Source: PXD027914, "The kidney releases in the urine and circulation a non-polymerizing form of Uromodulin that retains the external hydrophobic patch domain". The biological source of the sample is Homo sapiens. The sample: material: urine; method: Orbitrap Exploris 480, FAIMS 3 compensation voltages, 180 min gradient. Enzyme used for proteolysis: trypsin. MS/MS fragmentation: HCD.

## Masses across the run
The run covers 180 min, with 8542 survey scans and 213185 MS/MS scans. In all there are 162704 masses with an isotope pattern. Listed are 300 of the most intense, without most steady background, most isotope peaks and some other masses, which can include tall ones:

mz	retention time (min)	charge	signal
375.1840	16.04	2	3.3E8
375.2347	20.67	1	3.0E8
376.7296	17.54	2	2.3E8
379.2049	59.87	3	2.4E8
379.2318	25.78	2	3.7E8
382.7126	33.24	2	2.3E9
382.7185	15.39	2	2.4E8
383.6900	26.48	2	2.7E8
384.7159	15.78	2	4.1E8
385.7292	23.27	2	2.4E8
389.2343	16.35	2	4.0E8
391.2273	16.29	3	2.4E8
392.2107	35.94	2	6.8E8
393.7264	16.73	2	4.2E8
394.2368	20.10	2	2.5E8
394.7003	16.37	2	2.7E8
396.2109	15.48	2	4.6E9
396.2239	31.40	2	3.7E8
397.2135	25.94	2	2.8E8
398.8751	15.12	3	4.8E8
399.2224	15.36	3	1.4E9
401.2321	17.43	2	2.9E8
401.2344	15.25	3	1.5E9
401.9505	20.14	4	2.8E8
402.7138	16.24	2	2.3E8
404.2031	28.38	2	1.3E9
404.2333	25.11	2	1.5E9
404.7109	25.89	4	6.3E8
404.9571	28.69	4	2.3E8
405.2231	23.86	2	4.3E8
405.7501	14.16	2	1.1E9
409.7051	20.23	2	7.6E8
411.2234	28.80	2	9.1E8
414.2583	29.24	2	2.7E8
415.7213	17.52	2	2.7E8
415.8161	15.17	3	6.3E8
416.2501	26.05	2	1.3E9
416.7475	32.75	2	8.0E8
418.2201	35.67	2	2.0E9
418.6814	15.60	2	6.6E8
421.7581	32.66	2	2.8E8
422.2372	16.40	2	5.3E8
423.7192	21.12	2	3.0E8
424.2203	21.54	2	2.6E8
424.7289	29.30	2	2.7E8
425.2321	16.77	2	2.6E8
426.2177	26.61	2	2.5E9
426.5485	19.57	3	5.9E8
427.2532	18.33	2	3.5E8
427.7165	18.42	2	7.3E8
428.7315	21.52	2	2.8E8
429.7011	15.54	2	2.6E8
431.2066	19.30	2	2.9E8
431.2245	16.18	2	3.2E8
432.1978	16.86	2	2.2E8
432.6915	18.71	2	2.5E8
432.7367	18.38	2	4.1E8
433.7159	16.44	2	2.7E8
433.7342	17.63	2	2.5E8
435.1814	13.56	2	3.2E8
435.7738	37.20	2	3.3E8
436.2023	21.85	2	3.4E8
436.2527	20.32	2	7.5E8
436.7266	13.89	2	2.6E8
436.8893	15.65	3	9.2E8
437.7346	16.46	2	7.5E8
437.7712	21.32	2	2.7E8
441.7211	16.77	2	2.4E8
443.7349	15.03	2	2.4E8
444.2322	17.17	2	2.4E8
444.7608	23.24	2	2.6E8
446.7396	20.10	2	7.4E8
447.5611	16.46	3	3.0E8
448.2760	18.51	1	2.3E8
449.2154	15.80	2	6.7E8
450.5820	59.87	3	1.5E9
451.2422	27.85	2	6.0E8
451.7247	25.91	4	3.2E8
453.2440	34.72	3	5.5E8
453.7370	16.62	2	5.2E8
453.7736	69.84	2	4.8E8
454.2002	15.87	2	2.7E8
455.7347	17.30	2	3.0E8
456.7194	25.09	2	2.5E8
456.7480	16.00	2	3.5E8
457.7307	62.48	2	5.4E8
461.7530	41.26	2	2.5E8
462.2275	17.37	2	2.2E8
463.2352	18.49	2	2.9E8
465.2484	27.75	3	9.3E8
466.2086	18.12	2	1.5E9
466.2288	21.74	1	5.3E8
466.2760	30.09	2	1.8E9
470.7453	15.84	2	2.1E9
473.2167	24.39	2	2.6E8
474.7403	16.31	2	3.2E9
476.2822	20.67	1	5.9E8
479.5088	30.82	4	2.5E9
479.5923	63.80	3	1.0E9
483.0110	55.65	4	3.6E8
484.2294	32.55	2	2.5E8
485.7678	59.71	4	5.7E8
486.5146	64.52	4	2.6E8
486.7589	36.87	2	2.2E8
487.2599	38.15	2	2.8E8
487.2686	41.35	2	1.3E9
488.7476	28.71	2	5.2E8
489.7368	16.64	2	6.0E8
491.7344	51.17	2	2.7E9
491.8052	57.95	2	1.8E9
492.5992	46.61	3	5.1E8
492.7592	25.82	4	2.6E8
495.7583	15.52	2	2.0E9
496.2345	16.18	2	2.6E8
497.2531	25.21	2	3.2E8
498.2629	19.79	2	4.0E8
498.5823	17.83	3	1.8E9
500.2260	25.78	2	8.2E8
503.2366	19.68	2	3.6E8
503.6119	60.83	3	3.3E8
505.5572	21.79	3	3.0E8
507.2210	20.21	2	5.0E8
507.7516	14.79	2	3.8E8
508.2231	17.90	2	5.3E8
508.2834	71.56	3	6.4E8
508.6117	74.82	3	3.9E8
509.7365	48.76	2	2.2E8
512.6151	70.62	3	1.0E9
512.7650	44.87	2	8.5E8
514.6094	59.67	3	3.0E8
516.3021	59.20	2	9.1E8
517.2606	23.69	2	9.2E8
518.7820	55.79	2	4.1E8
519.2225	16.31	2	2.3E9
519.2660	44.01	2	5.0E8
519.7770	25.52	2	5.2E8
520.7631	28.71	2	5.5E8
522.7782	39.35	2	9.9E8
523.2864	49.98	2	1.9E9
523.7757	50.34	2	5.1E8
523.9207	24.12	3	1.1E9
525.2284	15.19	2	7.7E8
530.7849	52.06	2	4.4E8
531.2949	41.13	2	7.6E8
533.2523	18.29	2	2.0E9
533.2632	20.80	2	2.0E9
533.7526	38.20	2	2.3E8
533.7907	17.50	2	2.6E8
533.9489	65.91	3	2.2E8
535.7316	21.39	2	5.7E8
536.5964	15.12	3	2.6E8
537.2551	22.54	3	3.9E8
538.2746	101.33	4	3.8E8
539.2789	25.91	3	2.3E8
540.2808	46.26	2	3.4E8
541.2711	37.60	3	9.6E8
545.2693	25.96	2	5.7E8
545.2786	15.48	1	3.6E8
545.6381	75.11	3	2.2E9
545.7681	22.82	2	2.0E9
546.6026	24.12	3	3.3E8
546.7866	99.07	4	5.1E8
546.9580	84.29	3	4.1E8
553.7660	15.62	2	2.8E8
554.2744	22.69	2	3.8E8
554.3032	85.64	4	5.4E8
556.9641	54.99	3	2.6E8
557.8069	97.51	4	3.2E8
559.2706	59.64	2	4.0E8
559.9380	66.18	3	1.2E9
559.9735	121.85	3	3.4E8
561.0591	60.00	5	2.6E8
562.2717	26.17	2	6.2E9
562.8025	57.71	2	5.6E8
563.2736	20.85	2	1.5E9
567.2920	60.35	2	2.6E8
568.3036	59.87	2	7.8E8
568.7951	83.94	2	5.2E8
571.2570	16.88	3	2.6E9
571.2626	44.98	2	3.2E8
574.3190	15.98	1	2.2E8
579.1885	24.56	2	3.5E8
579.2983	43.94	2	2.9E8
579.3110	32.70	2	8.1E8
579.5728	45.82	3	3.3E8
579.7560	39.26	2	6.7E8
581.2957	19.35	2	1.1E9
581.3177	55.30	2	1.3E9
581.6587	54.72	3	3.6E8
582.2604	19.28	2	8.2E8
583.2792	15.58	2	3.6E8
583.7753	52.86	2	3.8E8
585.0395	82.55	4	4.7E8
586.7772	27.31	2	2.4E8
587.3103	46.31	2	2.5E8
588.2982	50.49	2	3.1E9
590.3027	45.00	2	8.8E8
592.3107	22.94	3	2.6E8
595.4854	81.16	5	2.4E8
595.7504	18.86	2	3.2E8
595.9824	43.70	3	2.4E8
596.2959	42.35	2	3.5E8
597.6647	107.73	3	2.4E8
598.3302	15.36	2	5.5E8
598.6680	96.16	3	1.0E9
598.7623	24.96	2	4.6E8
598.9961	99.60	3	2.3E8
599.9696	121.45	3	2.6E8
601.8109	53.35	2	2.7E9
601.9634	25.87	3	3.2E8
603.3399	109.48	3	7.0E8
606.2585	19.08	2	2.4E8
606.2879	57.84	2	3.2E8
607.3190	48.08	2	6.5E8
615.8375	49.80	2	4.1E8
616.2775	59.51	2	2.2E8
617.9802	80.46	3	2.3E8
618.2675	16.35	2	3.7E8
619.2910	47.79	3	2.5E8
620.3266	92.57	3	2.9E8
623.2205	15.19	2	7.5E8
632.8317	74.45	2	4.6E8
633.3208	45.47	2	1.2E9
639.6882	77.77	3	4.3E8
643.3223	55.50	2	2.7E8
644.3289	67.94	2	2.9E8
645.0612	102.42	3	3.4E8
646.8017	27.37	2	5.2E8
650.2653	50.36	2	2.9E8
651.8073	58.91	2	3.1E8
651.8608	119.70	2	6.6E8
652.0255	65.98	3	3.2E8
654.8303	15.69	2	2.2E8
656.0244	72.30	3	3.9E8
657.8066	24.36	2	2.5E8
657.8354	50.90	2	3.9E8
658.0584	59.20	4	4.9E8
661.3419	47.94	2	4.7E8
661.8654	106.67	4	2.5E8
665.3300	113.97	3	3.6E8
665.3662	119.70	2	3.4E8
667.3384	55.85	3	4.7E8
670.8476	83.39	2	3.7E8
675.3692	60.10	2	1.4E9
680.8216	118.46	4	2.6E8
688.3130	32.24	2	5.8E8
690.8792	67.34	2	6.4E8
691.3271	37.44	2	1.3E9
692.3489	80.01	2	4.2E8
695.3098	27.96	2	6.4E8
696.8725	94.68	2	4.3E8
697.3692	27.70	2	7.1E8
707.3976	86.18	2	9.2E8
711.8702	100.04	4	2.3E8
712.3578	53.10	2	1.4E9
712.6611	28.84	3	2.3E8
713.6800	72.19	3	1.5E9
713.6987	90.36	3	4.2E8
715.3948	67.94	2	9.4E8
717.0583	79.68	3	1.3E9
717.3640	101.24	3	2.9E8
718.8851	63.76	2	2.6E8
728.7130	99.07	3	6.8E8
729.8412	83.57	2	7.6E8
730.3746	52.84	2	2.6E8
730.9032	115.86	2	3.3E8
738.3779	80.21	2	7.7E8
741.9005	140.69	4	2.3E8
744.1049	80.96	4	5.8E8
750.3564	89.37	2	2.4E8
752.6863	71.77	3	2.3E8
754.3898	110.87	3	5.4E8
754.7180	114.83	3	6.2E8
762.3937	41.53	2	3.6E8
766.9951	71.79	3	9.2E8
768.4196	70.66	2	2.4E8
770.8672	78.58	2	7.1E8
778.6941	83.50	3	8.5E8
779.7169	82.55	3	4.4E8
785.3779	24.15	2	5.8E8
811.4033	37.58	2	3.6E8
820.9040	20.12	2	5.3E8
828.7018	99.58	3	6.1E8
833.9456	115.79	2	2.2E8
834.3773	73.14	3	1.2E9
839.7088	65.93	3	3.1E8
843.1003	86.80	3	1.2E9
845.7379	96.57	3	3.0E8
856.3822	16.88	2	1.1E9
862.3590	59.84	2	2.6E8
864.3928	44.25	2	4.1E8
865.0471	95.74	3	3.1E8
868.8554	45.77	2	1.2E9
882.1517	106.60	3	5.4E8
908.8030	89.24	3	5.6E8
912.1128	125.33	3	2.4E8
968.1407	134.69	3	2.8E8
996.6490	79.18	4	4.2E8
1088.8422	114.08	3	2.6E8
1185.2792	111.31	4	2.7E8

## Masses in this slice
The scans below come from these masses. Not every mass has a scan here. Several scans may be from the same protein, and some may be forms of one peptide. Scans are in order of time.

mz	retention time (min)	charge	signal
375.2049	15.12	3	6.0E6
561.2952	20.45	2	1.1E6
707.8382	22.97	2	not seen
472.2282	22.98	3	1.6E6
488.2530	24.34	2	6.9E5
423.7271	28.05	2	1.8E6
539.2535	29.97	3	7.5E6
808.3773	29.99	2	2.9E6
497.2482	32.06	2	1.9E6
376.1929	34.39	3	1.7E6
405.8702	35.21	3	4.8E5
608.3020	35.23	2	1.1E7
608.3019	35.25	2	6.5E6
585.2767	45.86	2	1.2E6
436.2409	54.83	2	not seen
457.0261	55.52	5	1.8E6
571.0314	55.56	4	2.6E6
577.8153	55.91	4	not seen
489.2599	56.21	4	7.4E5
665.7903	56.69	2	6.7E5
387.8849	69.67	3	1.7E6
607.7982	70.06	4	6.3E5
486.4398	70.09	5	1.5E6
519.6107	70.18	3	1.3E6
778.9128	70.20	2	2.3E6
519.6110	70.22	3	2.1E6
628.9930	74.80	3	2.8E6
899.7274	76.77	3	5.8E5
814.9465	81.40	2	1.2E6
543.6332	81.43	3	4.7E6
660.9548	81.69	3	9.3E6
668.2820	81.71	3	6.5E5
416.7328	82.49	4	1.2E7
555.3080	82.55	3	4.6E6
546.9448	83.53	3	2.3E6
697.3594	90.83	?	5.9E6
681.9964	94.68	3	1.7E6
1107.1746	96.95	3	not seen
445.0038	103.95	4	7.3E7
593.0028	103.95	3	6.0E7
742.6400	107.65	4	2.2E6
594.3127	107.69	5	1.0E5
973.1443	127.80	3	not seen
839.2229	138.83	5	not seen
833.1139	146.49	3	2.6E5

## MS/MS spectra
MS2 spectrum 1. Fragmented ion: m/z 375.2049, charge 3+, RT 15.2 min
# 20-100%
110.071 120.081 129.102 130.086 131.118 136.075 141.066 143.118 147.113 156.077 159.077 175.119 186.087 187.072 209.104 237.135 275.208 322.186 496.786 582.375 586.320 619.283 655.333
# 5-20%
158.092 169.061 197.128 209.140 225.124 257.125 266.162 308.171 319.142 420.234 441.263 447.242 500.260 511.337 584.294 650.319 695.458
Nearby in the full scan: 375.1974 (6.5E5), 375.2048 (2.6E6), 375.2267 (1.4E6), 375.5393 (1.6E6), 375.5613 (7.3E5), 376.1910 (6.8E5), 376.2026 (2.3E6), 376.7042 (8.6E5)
Candidate peptides:
  VANALAHKYH, fairly high
Fragment matches:
y1 +H	156.077
y2 +Y	319.142
y3 +K	447.242
y4 +H	584.294
y5 +A	655.333
y7^2 +AL	420.234
a2	143.118
int. ANA	257.125
int. LAH	322.186
int. AHKY	500.260
imm H	110.071
imm Y	136.075

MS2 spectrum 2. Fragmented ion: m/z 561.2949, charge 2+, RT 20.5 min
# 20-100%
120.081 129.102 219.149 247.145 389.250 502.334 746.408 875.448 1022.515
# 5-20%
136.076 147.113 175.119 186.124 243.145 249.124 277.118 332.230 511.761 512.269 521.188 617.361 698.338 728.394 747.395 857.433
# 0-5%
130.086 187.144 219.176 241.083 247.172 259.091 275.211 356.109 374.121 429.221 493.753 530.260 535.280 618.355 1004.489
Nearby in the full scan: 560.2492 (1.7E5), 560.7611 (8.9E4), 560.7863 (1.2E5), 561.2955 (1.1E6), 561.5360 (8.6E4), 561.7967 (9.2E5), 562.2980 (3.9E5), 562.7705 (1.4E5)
Candidate peptides:
  VFEEDIGGKK, high
Fragment matches:
y1 +K	147.113
y2 +K	275.211
y3 +G	332.230
y4 +G	389.250
y5 +I	502.334
y6 +D	617.361
y7 +E	746.408
y8 +E	875.448
y9 +F	1022.515
y9^2	511.761
b2 +VF	247.145
y1-H2O	129.102
y1-NH3	130.086
y7-H2O	728.394
y8-H2O	857.433
y8-H2O^2	429.221
a2	219.149
int. GK	186.124
int. EE-H2O	241.083
int. GGK	243.145
int. FE-CO	249.124
int. EE	259.091
int. FE	277.118
int. EED-H2O	356.109
int. EED	374.121
int. FEED	521.188
imm F	120.081

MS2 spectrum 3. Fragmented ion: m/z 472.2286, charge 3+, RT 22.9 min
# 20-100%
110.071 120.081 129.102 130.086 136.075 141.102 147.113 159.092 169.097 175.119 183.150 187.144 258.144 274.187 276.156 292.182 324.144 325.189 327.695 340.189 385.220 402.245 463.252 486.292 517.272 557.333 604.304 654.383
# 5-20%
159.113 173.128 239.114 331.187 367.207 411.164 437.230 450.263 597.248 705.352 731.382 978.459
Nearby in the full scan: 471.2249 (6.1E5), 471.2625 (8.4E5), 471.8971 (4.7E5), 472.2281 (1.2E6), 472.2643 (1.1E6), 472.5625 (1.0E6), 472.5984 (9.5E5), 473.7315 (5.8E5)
Candidate peptides:
  LWHTGDTSDQVR, high
Fragment matches:
y1 +R	175.119
y2 +V	274.187
y3 +Q	402.245
y4 +D	517.272
y5 +S	604.304
y6 +T	705.352
b3 +LWH	437.230
y3-NH3	385.220
int. HTGD	411.164
imm H	110.071
imm W	159.092

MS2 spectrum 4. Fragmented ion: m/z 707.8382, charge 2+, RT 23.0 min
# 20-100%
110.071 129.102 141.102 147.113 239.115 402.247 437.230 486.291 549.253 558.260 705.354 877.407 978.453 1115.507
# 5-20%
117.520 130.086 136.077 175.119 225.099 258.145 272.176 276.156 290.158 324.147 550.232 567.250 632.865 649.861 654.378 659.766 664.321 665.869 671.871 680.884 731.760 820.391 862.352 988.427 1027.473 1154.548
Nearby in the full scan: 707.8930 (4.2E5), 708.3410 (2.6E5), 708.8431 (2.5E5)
Same neutral mass as scan 3, at another charge and at about the same time. Shared peaks include that scan's b3, y1, y3 and y6.
Candidate peptides:
  LWHTGDTSDQVR, high
Fragment matches:
y1 +R	175.119
y3 +QV	402.247
y6 +TSD	705.354
y7 +D	820.391
y8 +G	877.407
y9 +T	978.453
y10 +H	1115.507
y10^2	558.260
b3 +LWH	437.230
y10-H2O^2	549.253
a2	272.176
int. HT	239.115
int. WH	324.147
imm H	110.071

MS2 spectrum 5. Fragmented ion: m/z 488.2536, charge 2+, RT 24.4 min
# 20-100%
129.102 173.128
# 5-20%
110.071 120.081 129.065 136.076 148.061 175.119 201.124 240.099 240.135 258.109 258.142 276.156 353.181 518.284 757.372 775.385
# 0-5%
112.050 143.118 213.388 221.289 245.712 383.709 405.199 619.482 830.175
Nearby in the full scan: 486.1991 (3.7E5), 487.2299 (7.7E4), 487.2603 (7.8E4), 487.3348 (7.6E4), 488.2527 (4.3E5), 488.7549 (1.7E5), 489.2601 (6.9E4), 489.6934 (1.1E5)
Candidate peptides:
  SIEQLEKE, high
Fragment matches:
y1 +E	148.061
y2 +K	276.156
y3 +E	405.199
y4 +L	518.284
y6 +EQ	775.385
b2 +SI	201.124
y2-H2O	258.142
y6-H2O	757.372
a2	173.128
int. EQ-H2O	240.099
int. EQ	258.109

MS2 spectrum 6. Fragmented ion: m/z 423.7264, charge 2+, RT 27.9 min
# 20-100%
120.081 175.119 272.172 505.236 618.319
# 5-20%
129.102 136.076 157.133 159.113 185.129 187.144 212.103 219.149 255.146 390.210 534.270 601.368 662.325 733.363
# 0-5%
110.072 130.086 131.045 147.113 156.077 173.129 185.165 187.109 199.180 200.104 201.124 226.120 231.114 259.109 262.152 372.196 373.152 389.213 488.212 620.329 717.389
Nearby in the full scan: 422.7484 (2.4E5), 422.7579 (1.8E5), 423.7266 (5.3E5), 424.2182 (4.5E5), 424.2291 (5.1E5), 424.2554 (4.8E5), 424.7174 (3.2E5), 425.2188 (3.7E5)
Candidate peptides:
  LAQFDPR, high
Fragment matches:
y1 +R	175.119
y2 +P	272.172
y4 +FD	534.270
y5 +Q	662.325
y6 +A	733.363
b2 +LA	185.129
y2-NH3	255.146
a2	157.133
int. AQ	200.104
int. QFDP	488.212
imm F	120.081

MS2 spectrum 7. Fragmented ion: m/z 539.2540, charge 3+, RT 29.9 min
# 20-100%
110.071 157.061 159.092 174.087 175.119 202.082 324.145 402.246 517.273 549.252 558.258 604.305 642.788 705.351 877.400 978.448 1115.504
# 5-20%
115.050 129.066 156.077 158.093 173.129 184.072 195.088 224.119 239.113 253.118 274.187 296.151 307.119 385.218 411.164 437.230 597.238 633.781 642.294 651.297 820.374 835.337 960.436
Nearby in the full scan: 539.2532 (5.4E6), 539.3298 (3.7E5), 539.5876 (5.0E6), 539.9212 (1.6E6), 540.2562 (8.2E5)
Compared with scan 3, this peptide measures about 201.08 Da heavier. Shared peaks include that scan's y1, y2, y3, y4, y5 and y6.
Candidate peptides:
  NSLWHTGDTSDQVR, high
Fragment matches:
y1 +R	175.119
y2 +V	274.187
y3 +Q	402.246
y4 +D	517.273
y5 +S	604.305
y6 +T	705.351
y7 +D	820.374
y8 +G	877.400
y9 +T	978.448
y10 +H	1115.504
y10^2	558.258
y11^2 +W	651.297
b2 +NS	202.082
y1-NH3	158.093
y3-NH3	385.218
y9-H2O	960.436
y10-H2O^2	549.252
y11-H2O^2	642.294
y11-NH3^2	642.788
b2-H2O	184.072
a2	174.087
int. HT	239.113
int. WH-CO	296.151
int. WH	324.145
int. HTGD	411.164
int. LWH	437.230
imm H	110.071
imm W	159.092

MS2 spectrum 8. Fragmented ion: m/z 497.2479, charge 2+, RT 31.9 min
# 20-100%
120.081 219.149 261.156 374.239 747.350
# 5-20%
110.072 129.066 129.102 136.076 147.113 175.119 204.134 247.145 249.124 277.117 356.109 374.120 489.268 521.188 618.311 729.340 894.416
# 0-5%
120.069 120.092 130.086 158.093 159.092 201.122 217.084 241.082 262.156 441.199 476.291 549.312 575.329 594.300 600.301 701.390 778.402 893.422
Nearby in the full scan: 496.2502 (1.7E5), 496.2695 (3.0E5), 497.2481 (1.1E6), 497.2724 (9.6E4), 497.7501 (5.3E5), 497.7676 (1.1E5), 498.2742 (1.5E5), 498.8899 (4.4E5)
Relative to scan 2, this peptide measures about 128.09 Da lighter. Shared peaks include that scan's b2 and y1. Shifted by that mass: scan 2's y3 to 204.134 (y2 here), y4 to 261.156 (y3 here), y5 to 374.239 (y4 here), y6 to 489.268 (y5 here), y7 to 618.311 (y6 here).
Candidate peptides:
  VFEEDIGGK, high
Fragment matches:
y1 +K	147.113
y2 +G	204.134
y3 +G	261.156
y4 +I	374.239
y5 +D	489.268
y6 +E	618.311
y7 +E	747.350
y8 +F	894.416
b2 +VF	247.145
y1-H2O	129.102
y1-NH3	130.086
y6-H2O	600.301
y7-H2O	729.340
a2	219.149
int. FE-CO	249.124
int. FE	277.117
int. EED-H2O	356.109
int. EED	374.120
int. FEED	521.188
imm F	120.081

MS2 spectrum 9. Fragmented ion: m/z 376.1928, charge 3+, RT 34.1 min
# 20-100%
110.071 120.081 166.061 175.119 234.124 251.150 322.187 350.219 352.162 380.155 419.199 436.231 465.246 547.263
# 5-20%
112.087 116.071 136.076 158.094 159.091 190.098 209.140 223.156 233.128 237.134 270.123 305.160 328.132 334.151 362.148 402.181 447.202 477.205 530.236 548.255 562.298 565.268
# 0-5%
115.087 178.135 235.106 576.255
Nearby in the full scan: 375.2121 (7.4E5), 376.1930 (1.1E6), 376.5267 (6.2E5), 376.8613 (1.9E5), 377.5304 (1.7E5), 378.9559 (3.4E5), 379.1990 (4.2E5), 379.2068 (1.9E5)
Candidate peptides:
  LHVDPENFR, high
Fragment matches:
y1 +R	175.119
y2 +F	322.187
y3 +N	436.231
y4 +E	565.268
b2 +LH	251.150
b3 +V	350.219
b4 +D	465.246
b4^2	233.128
b5 +P	562.298
y1-NH3	158.094
y2-NH3	305.160
y4-H2O	547.263
a2	223.156
int. HV-CO	209.140
int. HV	237.134
int. HVD	352.162
imm H	110.071
imm R-NH3	112.087
imm F	120.081

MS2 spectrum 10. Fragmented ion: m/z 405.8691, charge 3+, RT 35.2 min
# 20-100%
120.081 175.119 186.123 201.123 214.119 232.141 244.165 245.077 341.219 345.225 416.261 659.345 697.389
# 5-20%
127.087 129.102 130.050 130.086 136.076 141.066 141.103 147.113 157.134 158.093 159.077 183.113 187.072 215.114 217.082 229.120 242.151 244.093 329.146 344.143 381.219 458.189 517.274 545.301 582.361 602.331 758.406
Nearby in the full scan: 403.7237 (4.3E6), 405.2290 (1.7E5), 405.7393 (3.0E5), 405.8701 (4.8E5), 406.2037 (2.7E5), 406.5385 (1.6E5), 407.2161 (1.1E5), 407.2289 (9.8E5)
Candidate peptides:
  NVDEVGGEALGR, high
Fragment matches:
y1 +R	175.119
y2 +G	232.141
y3 +L	345.225
y4 +A	416.261
y5 +E	545.301
y6 +G	602.331
y7 +G	659.345
y8 +V	758.406
b2 +NV	214.119
b3 +D	329.146
b4 +E	458.189
y1-NH3	158.093
y2-NH3	215.114
a2	186.123
int. GE-CO	159.077
int. GE	187.072
int. EV-CO	201.123
int. DE-CO	217.082
int. EV	229.120
int. ALG	242.151
int. GGE	244.093
int. DE	245.077
int. VDE	344.143

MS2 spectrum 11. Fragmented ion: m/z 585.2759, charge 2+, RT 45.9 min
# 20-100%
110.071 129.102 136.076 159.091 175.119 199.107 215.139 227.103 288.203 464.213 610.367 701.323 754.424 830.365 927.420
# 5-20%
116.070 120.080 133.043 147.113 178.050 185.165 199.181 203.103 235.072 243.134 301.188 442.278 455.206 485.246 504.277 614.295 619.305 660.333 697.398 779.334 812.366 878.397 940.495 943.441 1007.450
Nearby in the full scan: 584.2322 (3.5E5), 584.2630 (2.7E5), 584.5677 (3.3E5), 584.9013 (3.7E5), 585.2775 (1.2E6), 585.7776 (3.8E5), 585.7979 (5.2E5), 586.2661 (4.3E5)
Candidate peptides:
  LEPESEFYR, high
Fragment matches:
y1 +R	175.119
y3 +FY	485.246
y4 +E	614.295
y5 +S	701.323
y6 +E	830.365
y7 +P	927.420
y7^2	464.213
b2 +LE	243.134
y6-H2O	812.366
y7-H2O^2	455.206
a2	215.139
int. EP-CO	199.107
int. EP	227.103
imm F	120.080
imm Y	136.076

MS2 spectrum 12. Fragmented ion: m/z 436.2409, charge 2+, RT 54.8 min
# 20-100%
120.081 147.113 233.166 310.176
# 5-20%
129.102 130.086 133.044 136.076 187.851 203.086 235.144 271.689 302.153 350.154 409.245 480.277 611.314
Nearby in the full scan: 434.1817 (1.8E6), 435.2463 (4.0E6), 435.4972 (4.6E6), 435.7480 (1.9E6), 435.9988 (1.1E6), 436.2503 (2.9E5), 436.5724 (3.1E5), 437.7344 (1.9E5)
Candidate peptides:
  LFMAVYK, high
Fragment matches:
y1 +K	147.113
y2 +Y	310.176
y3 +V	409.245
y4 +A	480.277
y5 +M	611.314
y1-H2O	129.102
y1-NH3	130.086
a2	233.166
int. MA	203.086
int. MAV	302.153
int. FMA	350.154
imm F	120.081
imm Y	136.076

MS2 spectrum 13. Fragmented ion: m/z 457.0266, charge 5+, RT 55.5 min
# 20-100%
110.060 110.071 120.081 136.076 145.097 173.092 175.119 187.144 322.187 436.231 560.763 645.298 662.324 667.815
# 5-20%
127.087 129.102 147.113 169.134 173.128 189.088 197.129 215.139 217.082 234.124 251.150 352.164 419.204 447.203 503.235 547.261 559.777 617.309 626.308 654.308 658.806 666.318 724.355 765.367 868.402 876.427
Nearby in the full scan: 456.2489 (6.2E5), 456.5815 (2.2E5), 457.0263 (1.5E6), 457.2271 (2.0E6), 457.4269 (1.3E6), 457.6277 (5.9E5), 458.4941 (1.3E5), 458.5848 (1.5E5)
Against scan 9, this peptide measures about 1154.54 Da heavier. The peaks in common include that scan's y1, y2 and y3.
Candidate peptides:
  ATLSELHC[Carbamidomethyl]DKLHVDPENFR, fairly high
Fragment matches:
y1 +R	175.119
y2 +F	322.187
y3 +N	436.231
y5 +PE	662.324
y7 +VD	876.427
y12^2	765.367
b2 +AT	173.092
y3-NH3	419.204
y4-H2O	547.261
y5-NH3	645.298
b11-NH3^2	626.308
a2	145.097
int. TL-CO	187.144
int. SE-CO	189.088
int. TL-H2O	197.129
int. TL	215.139
int. SE	217.082
int. LH	251.150
int. HVD	352.164
imm H	110.071
imm F	120.081

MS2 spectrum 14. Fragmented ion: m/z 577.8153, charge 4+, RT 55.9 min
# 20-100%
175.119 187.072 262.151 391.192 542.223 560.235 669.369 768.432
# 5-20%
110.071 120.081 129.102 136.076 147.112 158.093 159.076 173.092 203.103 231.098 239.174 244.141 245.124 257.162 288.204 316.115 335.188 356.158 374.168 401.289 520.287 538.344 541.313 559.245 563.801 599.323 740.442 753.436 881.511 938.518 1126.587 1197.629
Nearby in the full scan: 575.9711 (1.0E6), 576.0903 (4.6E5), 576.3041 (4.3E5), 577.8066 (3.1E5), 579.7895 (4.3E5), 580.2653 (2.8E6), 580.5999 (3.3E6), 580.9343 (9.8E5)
Candidate peptides:
  SRPSLQVITEASTGQSQHLIR, high
Fragment matches:
y1 +R	175.119
y2 +I	288.204
y3 +L	401.289
y4 +H	538.344
y6 +SQ	753.436
y8 +GQ	938.518
y9^2 +T	520.287
y10 +S	1126.587
y10^2	563.801
y11 +A	1197.629
y11^2	599.323
b2 +SR	244.141
b5 +PSL	541.313
b6 +Q	669.369
b6^2	335.188
b7 +V	768.432
b8 +I	881.511
y1-NH3	158.093
b5-H2O^2	262.151
a7	740.442
int. AS	159.076
int. TE-CO	203.103
int. TE	231.098
int. STGQ	374.168
imm H	110.071

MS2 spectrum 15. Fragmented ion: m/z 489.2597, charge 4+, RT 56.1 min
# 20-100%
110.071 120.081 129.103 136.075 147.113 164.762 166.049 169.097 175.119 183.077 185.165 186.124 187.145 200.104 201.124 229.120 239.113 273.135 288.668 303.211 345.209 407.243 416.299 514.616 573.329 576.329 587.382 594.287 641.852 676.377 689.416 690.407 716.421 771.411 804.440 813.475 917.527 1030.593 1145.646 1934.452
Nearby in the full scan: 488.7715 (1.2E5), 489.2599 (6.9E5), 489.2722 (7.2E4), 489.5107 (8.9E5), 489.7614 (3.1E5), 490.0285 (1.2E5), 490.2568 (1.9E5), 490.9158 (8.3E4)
Candidate peptides:
  AQNVGTTHDLLDIC[Carbamidomethyl]LKR, high
Fragment matches:
y1 +R	175.119
y2 +K	303.211
y3 +L	416.299
y4 +C[Carbamidomethyl]	576.329
y4^2	288.668
y5 +I	689.416
y5^2	345.209
y6 +D	804.440
y7 +L	917.527
y9 +DL	1145.646
y9^2	573.329
y10^2 +H	641.852
y13^2 +GTT	771.411
y13^3	514.616
b2 +AQ	200.104
b2-NH3	183.077
int. DL-CO	201.124
int. DL	229.120
int. TH	239.113
imm H	110.071

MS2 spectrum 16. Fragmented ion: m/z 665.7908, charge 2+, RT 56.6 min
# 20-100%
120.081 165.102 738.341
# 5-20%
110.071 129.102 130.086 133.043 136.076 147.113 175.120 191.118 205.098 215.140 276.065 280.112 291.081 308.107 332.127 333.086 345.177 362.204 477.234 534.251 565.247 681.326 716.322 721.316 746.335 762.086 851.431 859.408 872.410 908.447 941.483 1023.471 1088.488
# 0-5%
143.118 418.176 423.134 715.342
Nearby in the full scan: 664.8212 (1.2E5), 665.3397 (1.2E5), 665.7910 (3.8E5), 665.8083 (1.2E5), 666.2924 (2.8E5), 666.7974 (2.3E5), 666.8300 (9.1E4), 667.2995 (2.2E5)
Candidate peptides:
  FC[Carbamidomethyl]DGLGFGDNTK, high
Fragment matches:
y1 +K	147.113
y3 +NT	362.204
y4 +D	477.234
y5 +G	534.251
y6 +F	681.326
y7 +G	738.341
y8 +L	851.431
y9 +G	908.447
y10 +D	1023.471
b2 +FC[Carbamidomethyl]	308.107
b3 +D	423.134
y1-H2O	129.102
y1-NH3	130.086
y3-NH3	345.177
y7-NH3	721.316
a2	280.112
int. GF	205.098
int. C[Carbamidomethyl]D	276.065
int. C[Carbamidomethyl]DG	333.086
imm F	120.081
imm C(cam)	133.043

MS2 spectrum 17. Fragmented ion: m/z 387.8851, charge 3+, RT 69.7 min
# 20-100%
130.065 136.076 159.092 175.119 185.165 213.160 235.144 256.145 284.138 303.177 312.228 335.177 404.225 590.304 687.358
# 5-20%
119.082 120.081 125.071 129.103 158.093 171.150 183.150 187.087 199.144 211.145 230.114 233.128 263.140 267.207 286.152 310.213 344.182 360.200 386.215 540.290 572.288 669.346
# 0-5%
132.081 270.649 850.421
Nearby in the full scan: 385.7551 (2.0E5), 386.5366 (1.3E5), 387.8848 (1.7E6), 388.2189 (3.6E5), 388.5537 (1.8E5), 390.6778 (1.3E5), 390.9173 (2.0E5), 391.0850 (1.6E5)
Candidate peptides:
  LVVYPWTQR, high
Fragment matches:
y1 +R	175.119
y2 +Q	303.177
y3 +T	404.225
y4 +W	590.304
y5 +P	687.358
y5^2	344.182
y6 +Y	850.421
b2 +LV	213.160
b3 +V	312.228
y1-NH3	158.093
y2-NH3	286.152
y3-H2O	386.215
y4-H2O	572.288
y5-H2O	669.346
y5-H2O^2	335.177
a2	185.165
int. VV-CO	171.150
int. VV	199.144
int. TQ	230.114
int. VY-CO	235.144
int. PW-CO	256.145
int. VY	263.140
int. PW	284.138
imm Y	136.076
imm W	159.092

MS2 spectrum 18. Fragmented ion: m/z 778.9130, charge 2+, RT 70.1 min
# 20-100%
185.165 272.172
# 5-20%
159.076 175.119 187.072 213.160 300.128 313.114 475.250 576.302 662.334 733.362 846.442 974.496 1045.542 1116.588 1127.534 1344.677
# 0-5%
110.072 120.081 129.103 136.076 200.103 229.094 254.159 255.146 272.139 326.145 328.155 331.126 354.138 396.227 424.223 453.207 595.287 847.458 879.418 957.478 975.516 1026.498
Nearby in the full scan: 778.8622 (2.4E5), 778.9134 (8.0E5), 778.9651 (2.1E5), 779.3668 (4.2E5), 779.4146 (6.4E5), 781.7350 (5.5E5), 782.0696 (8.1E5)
Relative to scan 6, the neutral mass is about 710.37 Da heavier. The peaks in common include that scan's y1, y2, y5 and y6.
Candidate peptides:
  IVGGNAAQLAQFDPR, high
Fragment matches:
y1 +R	175.119
y2 +P	272.172
y5 +QFD	662.334
y6 +A	733.362
y7 +L	846.442
y8 +Q	974.496
y9 +A	1045.542
y10 +A	1116.588
y13 +GGN	1344.677
b2 +IV	213.160
y2-H2O	254.159
y2-NH3	255.146
y8-NH3	957.478
b5-NH3	424.223
a2	185.165
int. AQ	200.103
int. GGN	229.094
int. GGNA	300.128
imm F	120.081

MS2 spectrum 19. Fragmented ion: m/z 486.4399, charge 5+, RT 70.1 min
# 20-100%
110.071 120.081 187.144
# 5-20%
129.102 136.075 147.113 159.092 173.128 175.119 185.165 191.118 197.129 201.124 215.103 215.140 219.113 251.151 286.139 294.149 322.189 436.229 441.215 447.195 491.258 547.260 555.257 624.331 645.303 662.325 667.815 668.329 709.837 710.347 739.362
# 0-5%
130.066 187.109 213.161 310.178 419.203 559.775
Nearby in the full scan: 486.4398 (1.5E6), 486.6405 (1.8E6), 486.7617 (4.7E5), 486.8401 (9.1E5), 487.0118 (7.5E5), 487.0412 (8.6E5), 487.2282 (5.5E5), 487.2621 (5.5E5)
Against scan 13, the neutral mass is about 147.07 Da heavier. The peaks in common include that scan's y1, y2, y3 and y5.
Candidate peptides:
  FATLSELHC[Carbamidomethyl]DKLHVDPENFR, fairly high
Fragment matches:
y1 +R	175.119
y2 +F	322.189
y3 +N	436.229
y5 +PE	662.325
b2 +FA	219.113
y3-NH3	419.203
y4-H2O	547.260
y5-NH3	645.303
a2	191.118
int. LS-CO	173.128
int. VD-CO	187.109
int. TL-CO	187.144
int. TL-H2O	197.129
int. LS	201.124
int. VD	215.103
int. TL	215.140
int. LH	251.151
imm H	110.071
imm F	120.081

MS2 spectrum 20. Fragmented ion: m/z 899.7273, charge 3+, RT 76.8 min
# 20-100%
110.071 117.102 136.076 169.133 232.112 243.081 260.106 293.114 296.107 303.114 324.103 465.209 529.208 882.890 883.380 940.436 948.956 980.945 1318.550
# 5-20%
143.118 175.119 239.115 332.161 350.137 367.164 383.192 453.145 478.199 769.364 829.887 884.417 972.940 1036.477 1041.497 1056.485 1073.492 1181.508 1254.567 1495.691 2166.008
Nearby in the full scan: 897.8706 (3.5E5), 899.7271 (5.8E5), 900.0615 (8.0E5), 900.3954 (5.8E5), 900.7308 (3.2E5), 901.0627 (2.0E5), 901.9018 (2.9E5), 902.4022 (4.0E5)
Candidate peptides:
  VC[Carbamidomethyl]YEGQPVGEFIHC[Carbamidomethyl]LQNHPEHM[Oxidation], fairly high
Fragment matches:
y2 +HM[Oxidation]	303.114
y4 +PE	529.208
y9	1181.508
y10 +H	1318.550
y14^2	882.890
y16^2 +PV	980.945
y18^2 +GQ	1073.492
b2 +VC[Carbamidomethyl]	260.106
y2-CH4SO	239.115
y4-CH4SO	465.209
y16-CH4SO^2	948.956
y17-NH3^2	1036.477
y18-CH4SO^2	1041.497
a2	232.112
int. YE	293.114
int. C[Carbamidomethyl]Y-CO	296.107
int. C[Carbamidomethyl]Y	324.103
int. YEG	350.137
int. PVGE	383.192
int. C[Carbamidomethyl]YE	453.145
int. YEGQ	478.199
imm H	110.071
imm Y	136.076

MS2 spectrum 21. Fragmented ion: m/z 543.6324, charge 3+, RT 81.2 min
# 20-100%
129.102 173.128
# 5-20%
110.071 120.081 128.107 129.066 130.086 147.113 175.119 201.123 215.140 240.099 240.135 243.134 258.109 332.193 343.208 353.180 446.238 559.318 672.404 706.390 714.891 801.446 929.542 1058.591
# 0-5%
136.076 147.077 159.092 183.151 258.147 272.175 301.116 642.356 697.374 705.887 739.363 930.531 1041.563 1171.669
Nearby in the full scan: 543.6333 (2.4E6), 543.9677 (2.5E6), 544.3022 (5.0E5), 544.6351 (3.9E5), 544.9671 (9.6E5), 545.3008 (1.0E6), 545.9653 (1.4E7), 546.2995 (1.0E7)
Relative to scan 5, this peptide measures about 653.38 Da heavier. Shared peaks include scan 5's b2. Moved by the same mass: that scan's y1 to 801.446 (y7 here), y2 to 929.542 (y8 here), y3 to 1058.591 (y9 here), y4 to 1171.669 (y10 here).
Candidate peptides:
  SIEQLEKELLNGQK, high
Fragment matches:
y1 +K	147.113
y3 +GQ	332.193
y4 +N	446.238
y5 +L	559.318
y6 +L	672.404
y7 +E	801.446
y8 +K	929.542
y9 +E	1058.591
y10 +L	1171.669
y12^2 +EQ	714.891
b2 +SI	201.123
y1-H2O	129.102
y1-NH3	130.086
y2-NH3	258.147
y9-NH3	1041.563
y12-H2O^2	705.887
a2	173.128
int. IE-CO	215.140
int. EQ-H2O	240.099
int. IE	243.134
int. EQ	258.109
y12-H2O^2 iso1	706.390

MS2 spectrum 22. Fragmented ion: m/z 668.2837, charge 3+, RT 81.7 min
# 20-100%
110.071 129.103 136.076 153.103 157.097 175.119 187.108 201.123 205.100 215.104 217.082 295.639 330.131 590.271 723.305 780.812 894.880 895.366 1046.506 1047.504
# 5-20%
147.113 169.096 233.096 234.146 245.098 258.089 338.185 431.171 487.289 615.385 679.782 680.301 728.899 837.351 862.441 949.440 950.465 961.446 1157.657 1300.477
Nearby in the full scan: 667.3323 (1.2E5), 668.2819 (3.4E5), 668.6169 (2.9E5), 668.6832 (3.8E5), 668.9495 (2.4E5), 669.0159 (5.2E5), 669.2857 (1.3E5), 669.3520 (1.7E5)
Candidate peptides:
  DVDIDSYPDEELPC[Carbamidomethyl]SAR with a sodium ion in place of a proton (+21.982 Da); the site is not settled, fairly high
Fragment matches:
y1 +R	175.119
y5	590.271
y5^2	295.639
y8 +EEL	961.446
y11^2 +YPD[Cation:Na]	679.782
y12^2 +S	723.305
y13^2 +D	780.812
y14^2 +I	837.351
y15^2 +D	894.880
b2 +DV	215.104
b3 +D	330.131
b11	1300.477
a2	187.108
int. PC[Carbamidomethyl]	258.089
imm Y	136.076

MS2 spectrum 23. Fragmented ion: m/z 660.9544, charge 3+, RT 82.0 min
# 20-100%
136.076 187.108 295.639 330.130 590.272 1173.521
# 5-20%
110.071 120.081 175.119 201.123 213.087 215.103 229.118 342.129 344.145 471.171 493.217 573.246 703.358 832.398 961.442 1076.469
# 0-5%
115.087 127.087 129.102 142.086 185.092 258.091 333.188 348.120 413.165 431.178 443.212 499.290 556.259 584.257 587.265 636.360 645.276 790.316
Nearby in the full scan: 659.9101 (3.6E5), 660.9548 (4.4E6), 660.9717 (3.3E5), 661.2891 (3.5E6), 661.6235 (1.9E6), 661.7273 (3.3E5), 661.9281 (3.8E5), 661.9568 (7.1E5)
Against scan 22, this peptide measures about 21.99 Da lighter. Recurring here: that scan's b2, b3, y1, y5, y5^2 and y8.
Candidate peptides:
  DVDIDSYPDEELPC[Carbamidomethyl]SAR, high
Fragment matches:
y1 +R	175.119
y3 +SA	333.188
y4 +C[Carbamidomethyl]	493.217
y5 +P	590.272
y5^2	295.639
y6 +L	703.358
y7 +E	832.398
y8 +E	961.442
y9 +D	1076.469
y10 +P	1173.521
y10^2	587.265
b2 +DV	215.103
b3 +D	330.130
b4 +I	443.212
b6 +DS	645.276
y5-NH3	573.246
a2	187.108
int. PD-CO	185.092
int. DI-CO	201.123
int. PD	213.087
int. DI	229.118
int. PC[Carbamidomethyl]	258.091
int. PDE	342.129
int. DID	344.145
int. DIDS	431.178
int. PDEE	471.171
int. PDEEL	584.257
imm Y	136.076

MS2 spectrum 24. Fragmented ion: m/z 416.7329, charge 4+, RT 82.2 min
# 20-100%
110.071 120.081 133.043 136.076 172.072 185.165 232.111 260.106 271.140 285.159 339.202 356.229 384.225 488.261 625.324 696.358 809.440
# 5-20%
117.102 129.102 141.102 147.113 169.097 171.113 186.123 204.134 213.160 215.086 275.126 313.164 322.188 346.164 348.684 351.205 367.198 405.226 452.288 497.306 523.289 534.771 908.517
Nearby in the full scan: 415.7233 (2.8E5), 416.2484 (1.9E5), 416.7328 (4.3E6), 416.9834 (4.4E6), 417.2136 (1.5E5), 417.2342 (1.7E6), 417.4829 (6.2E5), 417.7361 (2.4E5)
Candidate peptides:
  LGNVLVC[Carbamidomethyl]VLAHHFGK, high
Fragment matches:
y1 +K	147.113
y2 +G	204.134
y3 +F	351.205
y4 +H	488.261
y5 +H	625.324
y5^2	313.164
y6 +A	696.358
y6^2	348.684
y7 +L	809.440
y7^2	405.226
y8 +V	908.517
y9^2 +C[Carbamidomethyl]	534.771
b2 +LG	171.113
b3 +N	285.159
b4 +V	384.225
b5 +L	497.306
y1-H2O	129.102
y2-H2O	186.123
b4-NH3	367.198
a4	356.229
int. GN	172.072
int. VL-CO	185.165
int. VL	213.160
int. VC[Carbamidomethyl]-CO	232.111
int. VC[Carbamidomethyl]	260.106
int. GNV	271.140
int. HH	275.126
int. LAH	322.188
int. AHH	346.164
imm H	110.071
imm F	120.081
imm C(cam)	133.043

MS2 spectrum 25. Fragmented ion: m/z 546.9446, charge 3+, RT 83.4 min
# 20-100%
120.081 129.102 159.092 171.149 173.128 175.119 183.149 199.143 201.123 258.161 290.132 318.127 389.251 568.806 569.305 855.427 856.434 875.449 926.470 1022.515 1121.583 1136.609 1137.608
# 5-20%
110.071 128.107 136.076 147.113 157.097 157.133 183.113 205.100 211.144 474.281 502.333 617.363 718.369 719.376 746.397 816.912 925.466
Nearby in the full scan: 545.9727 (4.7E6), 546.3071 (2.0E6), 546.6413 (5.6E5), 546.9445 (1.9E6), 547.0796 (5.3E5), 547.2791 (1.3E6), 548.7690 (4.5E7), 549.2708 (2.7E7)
Compared with scan 2, the neutral mass is about 517.24 Da heavier. Recurring here: scan 2's y1, y4, y5, y6, y7, y8 and y9.
Candidate peptides:
  VTMWVFEEDIGGKK, high
Fragment matches:
y1 +K	147.113
y4 +GGK	389.251
y5 +I	502.333
y6 +D	617.363
y7 +E	746.397
y8 +E	875.449
y9 +F	1022.515
y10 +V	1121.583
b2 +VT	201.123
y1-H2O	129.102
b2-H2O	183.113
a2	173.128
imm F	120.081
imm W	159.092

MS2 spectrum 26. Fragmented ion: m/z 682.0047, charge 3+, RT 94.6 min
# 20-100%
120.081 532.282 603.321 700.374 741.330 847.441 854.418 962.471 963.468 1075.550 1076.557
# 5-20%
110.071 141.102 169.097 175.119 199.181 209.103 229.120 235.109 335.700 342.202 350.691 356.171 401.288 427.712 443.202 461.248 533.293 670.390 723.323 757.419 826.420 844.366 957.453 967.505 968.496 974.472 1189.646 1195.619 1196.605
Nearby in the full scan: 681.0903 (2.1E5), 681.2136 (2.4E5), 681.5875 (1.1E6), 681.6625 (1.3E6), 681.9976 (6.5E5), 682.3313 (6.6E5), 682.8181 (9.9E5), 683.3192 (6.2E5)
Candidate peptides:
  KQDLDEDLLGC[Carbamidomethyl]SPGDLLR, fairly high
Fragment matches:
y1 +R	175.119
y3 +LL	401.288
y6 +PGD	670.390
y6^2	335.700
y7 +S	757.419
y9 +GC[Carbamidomethyl]	974.472
b7	844.366
b8 +L	957.453
b2-H2O^2	120.081
b6-H2O^2	356.171
int. DLL	342.202
Likely also present: AHFSPSNIILDFPAAGSAAR, 3+, precursor 681.35. Ions: b2 209.103, b4 443.202, y5 461.248, y6 532.282, y7 603.321, y8 700.374, b7 741.330, y9 847.441, b8 854.418, y10 962.471, b9 967.505, y11 1075.550, b11 1195.619

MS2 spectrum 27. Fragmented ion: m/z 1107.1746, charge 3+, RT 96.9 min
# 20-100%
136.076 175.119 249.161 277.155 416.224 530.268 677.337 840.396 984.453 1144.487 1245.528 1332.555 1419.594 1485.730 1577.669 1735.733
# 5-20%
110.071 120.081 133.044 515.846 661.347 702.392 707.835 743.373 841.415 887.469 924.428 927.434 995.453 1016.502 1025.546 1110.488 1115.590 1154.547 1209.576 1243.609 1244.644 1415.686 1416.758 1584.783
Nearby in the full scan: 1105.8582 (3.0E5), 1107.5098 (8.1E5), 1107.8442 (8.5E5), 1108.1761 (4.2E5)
Candidate peptides:
  IYVDAVINHMSGNAVSAGTSSTC[Carbamidomethyl]GSYFNPGSR, high
Fragment matches:
y1 +R	175.119
y4 +PGS	416.224
y5 +N	530.268
y6 +F	677.337
y7 +Y	840.396
y8 +S	927.434
y9 +G	984.453
y10 +C[Carbamidomethyl]	1144.487
y11 +T	1245.528
y12 +S	1332.555
y13 +S	1419.594
y15 +GT	1577.669
y17 +SA	1735.733
b2 +IY	277.155
b6	661.347
b9 +INH	1025.546
b11 +MS	1243.609
b13^2 +GN	707.835
b14 +A	1485.730
b14^2	743.373
b15 +V	1584.783
a2	249.161
imm H	110.071
imm F	120.081
imm C(cam)	133.044
imm Y	136.076

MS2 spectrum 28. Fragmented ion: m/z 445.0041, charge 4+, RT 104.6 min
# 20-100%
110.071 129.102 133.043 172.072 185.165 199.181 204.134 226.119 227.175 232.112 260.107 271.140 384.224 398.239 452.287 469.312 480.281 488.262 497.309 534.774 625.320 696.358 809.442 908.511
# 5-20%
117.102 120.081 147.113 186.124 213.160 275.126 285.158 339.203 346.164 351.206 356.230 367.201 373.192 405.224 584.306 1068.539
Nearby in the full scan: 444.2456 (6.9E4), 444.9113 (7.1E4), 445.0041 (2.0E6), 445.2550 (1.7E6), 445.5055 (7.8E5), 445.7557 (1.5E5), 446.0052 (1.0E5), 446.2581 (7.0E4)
Against scan 24, the neutral mass is about 113.08 Da heavier. The peaks in common include scan 24's y3, y4, y5, y6, y7, y7^2, y8 and y9^2. Moved by the same mass: that scan's b3 to 398.239 (b4 here), b4 to 497.309 (b5 here).
Candidate peptides:
  LLGNVLVC[Carbamidomethyl]VLAHHFGK, high
Fragment matches:
y1 +K	147.113
y2 +G	204.134
y3 +F	351.206
y4 +H	488.262
y5 +H	625.320
y6 +A	696.358
y7 +L	809.442
y7^2	405.224
y8 +V	908.511
y9 +C[Carbamidomethyl]	1068.539
y9^2	534.774
y10^2 +V	584.306
b2 +LL	227.175
b4 +GN	398.239
b5 +V	497.309
y1-H2O	129.102
y2-H2O	186.124
b5-NH3	480.281
a2	199.181
a5	469.312
int. GN	172.072
int. VL-CO	185.165
int. VL	213.160
int. VC[Carbamidomethyl]-CO	232.112
int. VC[Carbamidomethyl]	260.107
int. GNV	271.140
int. HH	275.126
int. LGN	285.158
int. AHH	346.164
int. LVC[Carbamidomethyl]	373.192
int. LGNV	384.224
imm H	110.071
imm F	120.081
imm C(cam)	133.043

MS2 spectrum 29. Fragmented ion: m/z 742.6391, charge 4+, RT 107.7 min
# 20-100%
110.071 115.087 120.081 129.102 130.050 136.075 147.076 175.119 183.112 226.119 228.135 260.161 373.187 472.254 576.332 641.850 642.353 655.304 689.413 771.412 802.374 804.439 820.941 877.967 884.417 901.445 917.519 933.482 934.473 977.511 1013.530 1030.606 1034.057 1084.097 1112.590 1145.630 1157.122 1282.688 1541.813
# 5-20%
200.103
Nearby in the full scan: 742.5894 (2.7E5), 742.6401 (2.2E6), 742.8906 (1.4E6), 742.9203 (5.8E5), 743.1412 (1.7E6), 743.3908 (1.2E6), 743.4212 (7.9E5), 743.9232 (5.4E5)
Relative to scan 15, this peptide measures about 1013.52 Da heavier. Shared peaks include scan 15's y1, y4, y5, y6, y7, y9, y10^2 and y13^2.
Candidate peptides:
  LNSDPQFVLAQNVGTTHDLLDIC[Carbamidomethyl]LKR, high
Fragment matches:
y1 +R	175.119
y4 +C[Carbamidomethyl]LK	576.332
y5 +I	689.413
y6 +D	804.439
y7 +L	917.519
y8 +L	1030.606
y9 +D	1145.630
y10 +H	1282.688
y10^2	641.850
y13 +GTT	1541.813
y13^2	771.412
y14^2 +V	820.941
y15^2 +N	877.967
y17^2 +AQ	977.511
y18^2 +L	1034.057
y20^2 +FV	1157.122
b2 +LN	228.135
b6	655.304
b7 +F	802.374
b8 +V	901.445
y16-NH3^2	933.482
b8-NH3	884.417
int. AQ	200.103
int. PQ	226.119
int. PQF	373.187
int. PQFV	472.254
imm H	110.071
imm F	120.081
y10^2 iso1	642.353

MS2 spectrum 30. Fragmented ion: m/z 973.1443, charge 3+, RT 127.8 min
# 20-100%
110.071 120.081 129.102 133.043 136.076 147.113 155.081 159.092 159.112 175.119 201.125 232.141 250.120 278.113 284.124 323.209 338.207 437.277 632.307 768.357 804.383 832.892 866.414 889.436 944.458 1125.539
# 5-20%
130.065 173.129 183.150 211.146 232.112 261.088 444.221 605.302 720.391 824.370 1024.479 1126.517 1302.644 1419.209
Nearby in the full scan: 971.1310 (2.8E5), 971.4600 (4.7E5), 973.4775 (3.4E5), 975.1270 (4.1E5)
Candidate peptides:
  [Gln->pyro-Glu]-QLLVDSVTDSVLGPNGDVTGTPHTSPDGR, fairly high
Fragment matches:
y1 +R	175.119
y2 +G	232.141
y4 +PD	444.221
y6 +TS	632.307
y8 +PH	866.414
y10 +GT	1024.479
y11 +T	1125.539
y16^2	804.383
y17^2 +G	832.892
y18^2 +L	889.436
b3 +[Gln->pyro-Glu]-QLL	338.207
b4 +V	437.277
y17-NH3^2	824.370
b7-H2O	720.391
imm H	110.071

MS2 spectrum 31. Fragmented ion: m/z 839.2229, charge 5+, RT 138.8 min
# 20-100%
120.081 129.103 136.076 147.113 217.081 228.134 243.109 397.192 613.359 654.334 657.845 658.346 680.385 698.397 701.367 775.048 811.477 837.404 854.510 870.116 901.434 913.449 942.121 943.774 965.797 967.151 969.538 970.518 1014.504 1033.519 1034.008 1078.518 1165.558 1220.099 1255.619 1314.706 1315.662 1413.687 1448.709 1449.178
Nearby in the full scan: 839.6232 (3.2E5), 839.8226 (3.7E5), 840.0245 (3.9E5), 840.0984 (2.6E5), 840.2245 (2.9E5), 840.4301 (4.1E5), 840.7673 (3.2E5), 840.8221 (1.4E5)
Candidate peptides:
  LGIPMSVLMGANIASEVADEKFC[Carbamidomethyl]ETTIGC[Carbamidomethyl]KDPAQGQLLK, fairly high
Fragment matches:
y1 +K	147.113
y8	854.510
y9 +D	969.538
y12 +GC[Carbamidomethyl]K	1314.706
y12^2	657.845
y18^2	1033.519
y20^3 +EK	775.048
y25^3	942.121
y26^3 +A	965.797
y32^3	1165.558
b7	698.397
b8 +L	811.477
y1-H2O	129.103
b7-H2O	680.385
int. GAN	243.109
imm F	120.081
y12^2 iso1	658.346

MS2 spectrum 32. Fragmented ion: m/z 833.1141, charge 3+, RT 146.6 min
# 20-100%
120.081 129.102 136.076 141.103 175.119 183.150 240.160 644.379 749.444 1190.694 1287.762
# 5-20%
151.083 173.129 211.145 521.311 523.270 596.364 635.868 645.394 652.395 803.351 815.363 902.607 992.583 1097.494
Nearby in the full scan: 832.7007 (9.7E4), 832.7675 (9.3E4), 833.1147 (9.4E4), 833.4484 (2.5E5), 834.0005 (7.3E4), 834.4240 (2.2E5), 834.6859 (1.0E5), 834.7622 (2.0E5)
Candidate peptides:
  TPFAGVDDFFIPPTNLIINHIR, fairly high
Fragment matches:
y1 +R	175.119
y5	652.395
y8 +NLI	992.583
y10 +PT	1190.694
y11 +P	1287.762
y11^2	644.379
b8	803.351
b10 +FF	1097.494
y11-NH3^2	635.868
int. IP-CO	183.150
int. IP	211.145
imm F	120.081

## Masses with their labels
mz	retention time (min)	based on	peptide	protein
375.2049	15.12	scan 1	VANALAHKYH	HBB (or a close relative)
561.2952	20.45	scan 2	VFEEDIGGKK	GPD1
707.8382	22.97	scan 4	LWHTGDTSDQVR	THBS4
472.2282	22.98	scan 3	LWHTGDTSDQVR	THBS4
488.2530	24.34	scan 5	SIEQLEKE	GPD1
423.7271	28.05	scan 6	LAQFDPR	GPD1
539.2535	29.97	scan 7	NSLWHTGDTSDQVR	THBS4
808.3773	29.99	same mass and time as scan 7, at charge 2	NSLWHTGDTSDQVR	THBS4
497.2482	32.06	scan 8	VFEEDIGGK	GPD1
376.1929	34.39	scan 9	LHVDPENFR	HBB (or a close relative)
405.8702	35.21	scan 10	NVDEVGGEALGR	HBB (or a close relative)
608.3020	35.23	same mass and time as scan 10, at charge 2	NVDEVGGEALGR	HBB (or a close relative)
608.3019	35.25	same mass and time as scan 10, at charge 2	NVDEVGGEALGR	HBB (or a close relative)
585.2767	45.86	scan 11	LEPESEFYR	ANGPTL1
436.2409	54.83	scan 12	LFMAVYK	GPD1
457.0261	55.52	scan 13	ATLSELHC[Carbamidomethyl]DKLHVDPENFR	HBB (or a close relative)
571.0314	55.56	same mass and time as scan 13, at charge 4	ATLSELHC[Carbamidomethyl]DKLHVDPENFR	HBB (or a close relative)
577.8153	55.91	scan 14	SRPSLQVITEASTGQSQHLIR	FSTL4
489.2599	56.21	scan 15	AQNVGTTHDLLDIC[Carbamidomethyl]LKR	BLMH
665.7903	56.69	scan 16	FC[Carbamidomethyl]DGLGFGDNTK	GPD1
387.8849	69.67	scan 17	LVVYPWTQR	HBB (or a close relative)
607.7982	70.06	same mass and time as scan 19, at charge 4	FATLSELHC[Carbamidomethyl]DKLHVDPENFR	HBB (or a close relative)
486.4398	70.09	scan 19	FATLSELHC[Carbamidomethyl]DKLHVDPENFR	HBB (or a close relative)
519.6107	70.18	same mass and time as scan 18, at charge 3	IVGGNAAQLAQFDPR	GPD1
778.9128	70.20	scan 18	IVGGNAAQLAQFDPR	GPD1
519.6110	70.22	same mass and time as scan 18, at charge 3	IVGGNAAQLAQFDPR	GPD1
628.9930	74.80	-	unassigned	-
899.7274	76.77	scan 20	VC[Carbamidomethyl]YEGQPVGEFIHC[Carbamidomethyl]LQNHPEHM[Oxidation]	GPD1
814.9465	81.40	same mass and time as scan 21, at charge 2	SIEQLEKELLNGQK	GPD1
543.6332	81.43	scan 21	SIEQLEKELLNGQK	GPD1
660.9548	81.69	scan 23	DVDIDSYPDEELPC[Carbamidomethyl]SAR	THBS4
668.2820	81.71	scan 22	DVDIDSYPDEELPC[Carbamidomethyl]SAR, carrying a sodium ion in place of a proton (+21.982 Da) at an undetermined site	THBS4
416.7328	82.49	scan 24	LGNVLVC[Carbamidomethyl]VLAHHFGK	HBB (or a close relative)
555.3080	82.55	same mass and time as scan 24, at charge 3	LGNVLVC[Carbamidomethyl]VLAHHFGK	HBB (or a close relative)
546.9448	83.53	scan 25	VTMWVFEEDIGGKK	GPD1
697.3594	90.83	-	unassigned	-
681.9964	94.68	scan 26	KQDLDEDLLGC[Carbamidomethyl]SPGDLLR	FSTL4
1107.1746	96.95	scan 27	IYVDAVINHMSGNAVSAGTSSTC[Carbamidomethyl]GSYFNPGSR	AMY2B
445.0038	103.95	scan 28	LLGNVLVC[Carbamidomethyl]VLAHHFGK	HBB (or a close relative)
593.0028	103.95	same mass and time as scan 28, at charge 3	LLGNVLVC[Carbamidomethyl]VLAHHFGK	HBB (or a close relative)
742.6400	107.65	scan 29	LNSDPQFVLAQNVGTTHDLLDIC[Carbamidomethyl]LKR	BLMH
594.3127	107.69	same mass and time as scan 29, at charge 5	LNSDPQFVLAQNVGTTHDLLDIC[Carbamidomethyl]LKR	BLMH
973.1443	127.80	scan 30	[Gln->pyro-Glu]-QLLVDSVTDSVLGPNGDVTGTPHTSPDGR	FSTL4
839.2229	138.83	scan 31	LGIPMSVLMGANIASEVADEKFC[Carbamidomethyl]ETTIGC[Carbamidomethyl]KDPAQGQLLK	GPD1
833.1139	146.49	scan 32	TPFAGVDDFFIPPTNLIINHIR	FSTL4

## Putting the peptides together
- Scans 1, 9, 10, 13, 17, 19, 24 and 28: 8 peptides of Hemoglobin subunit beta (HBB, P68871). These scans cover residues 20-31, 33-41, 86-121 and 138-147 of its 147 residues. 3 of the peptides could also come from a close relative.
- Scans 2, 5, 6, 8, 12, 16, 18, 20, 21, 25 and 31: 11 peptides of Glycerol-3-phosphate dehydrogenase [NAD(+)], cytoplasmic (GPD1, P21695). These scans cover residues 21-49, 140-178, 213-224, 283-296 and 321-349 of its 349 residues.
- Scans 3, 4, 7, 22 and 23: 3 peptides of Thrombospondin-4 (THBS4, P35443). These scans cover residues 464-480 and 851-864 of its 961 residues.
- Scans 14, 26, 30 and 32: 4 peptides of Follistatin-related protein 4 (FSTL4, Q6MZW2). These scans cover residues 206-223, 567-609 and 671-699 of its 842 residues.
- Scans 15 and 29: 2 peptides of Bleomycin hydrolase (BLMH, Q13867). These scans cover residues 18-43 of its 455 residues.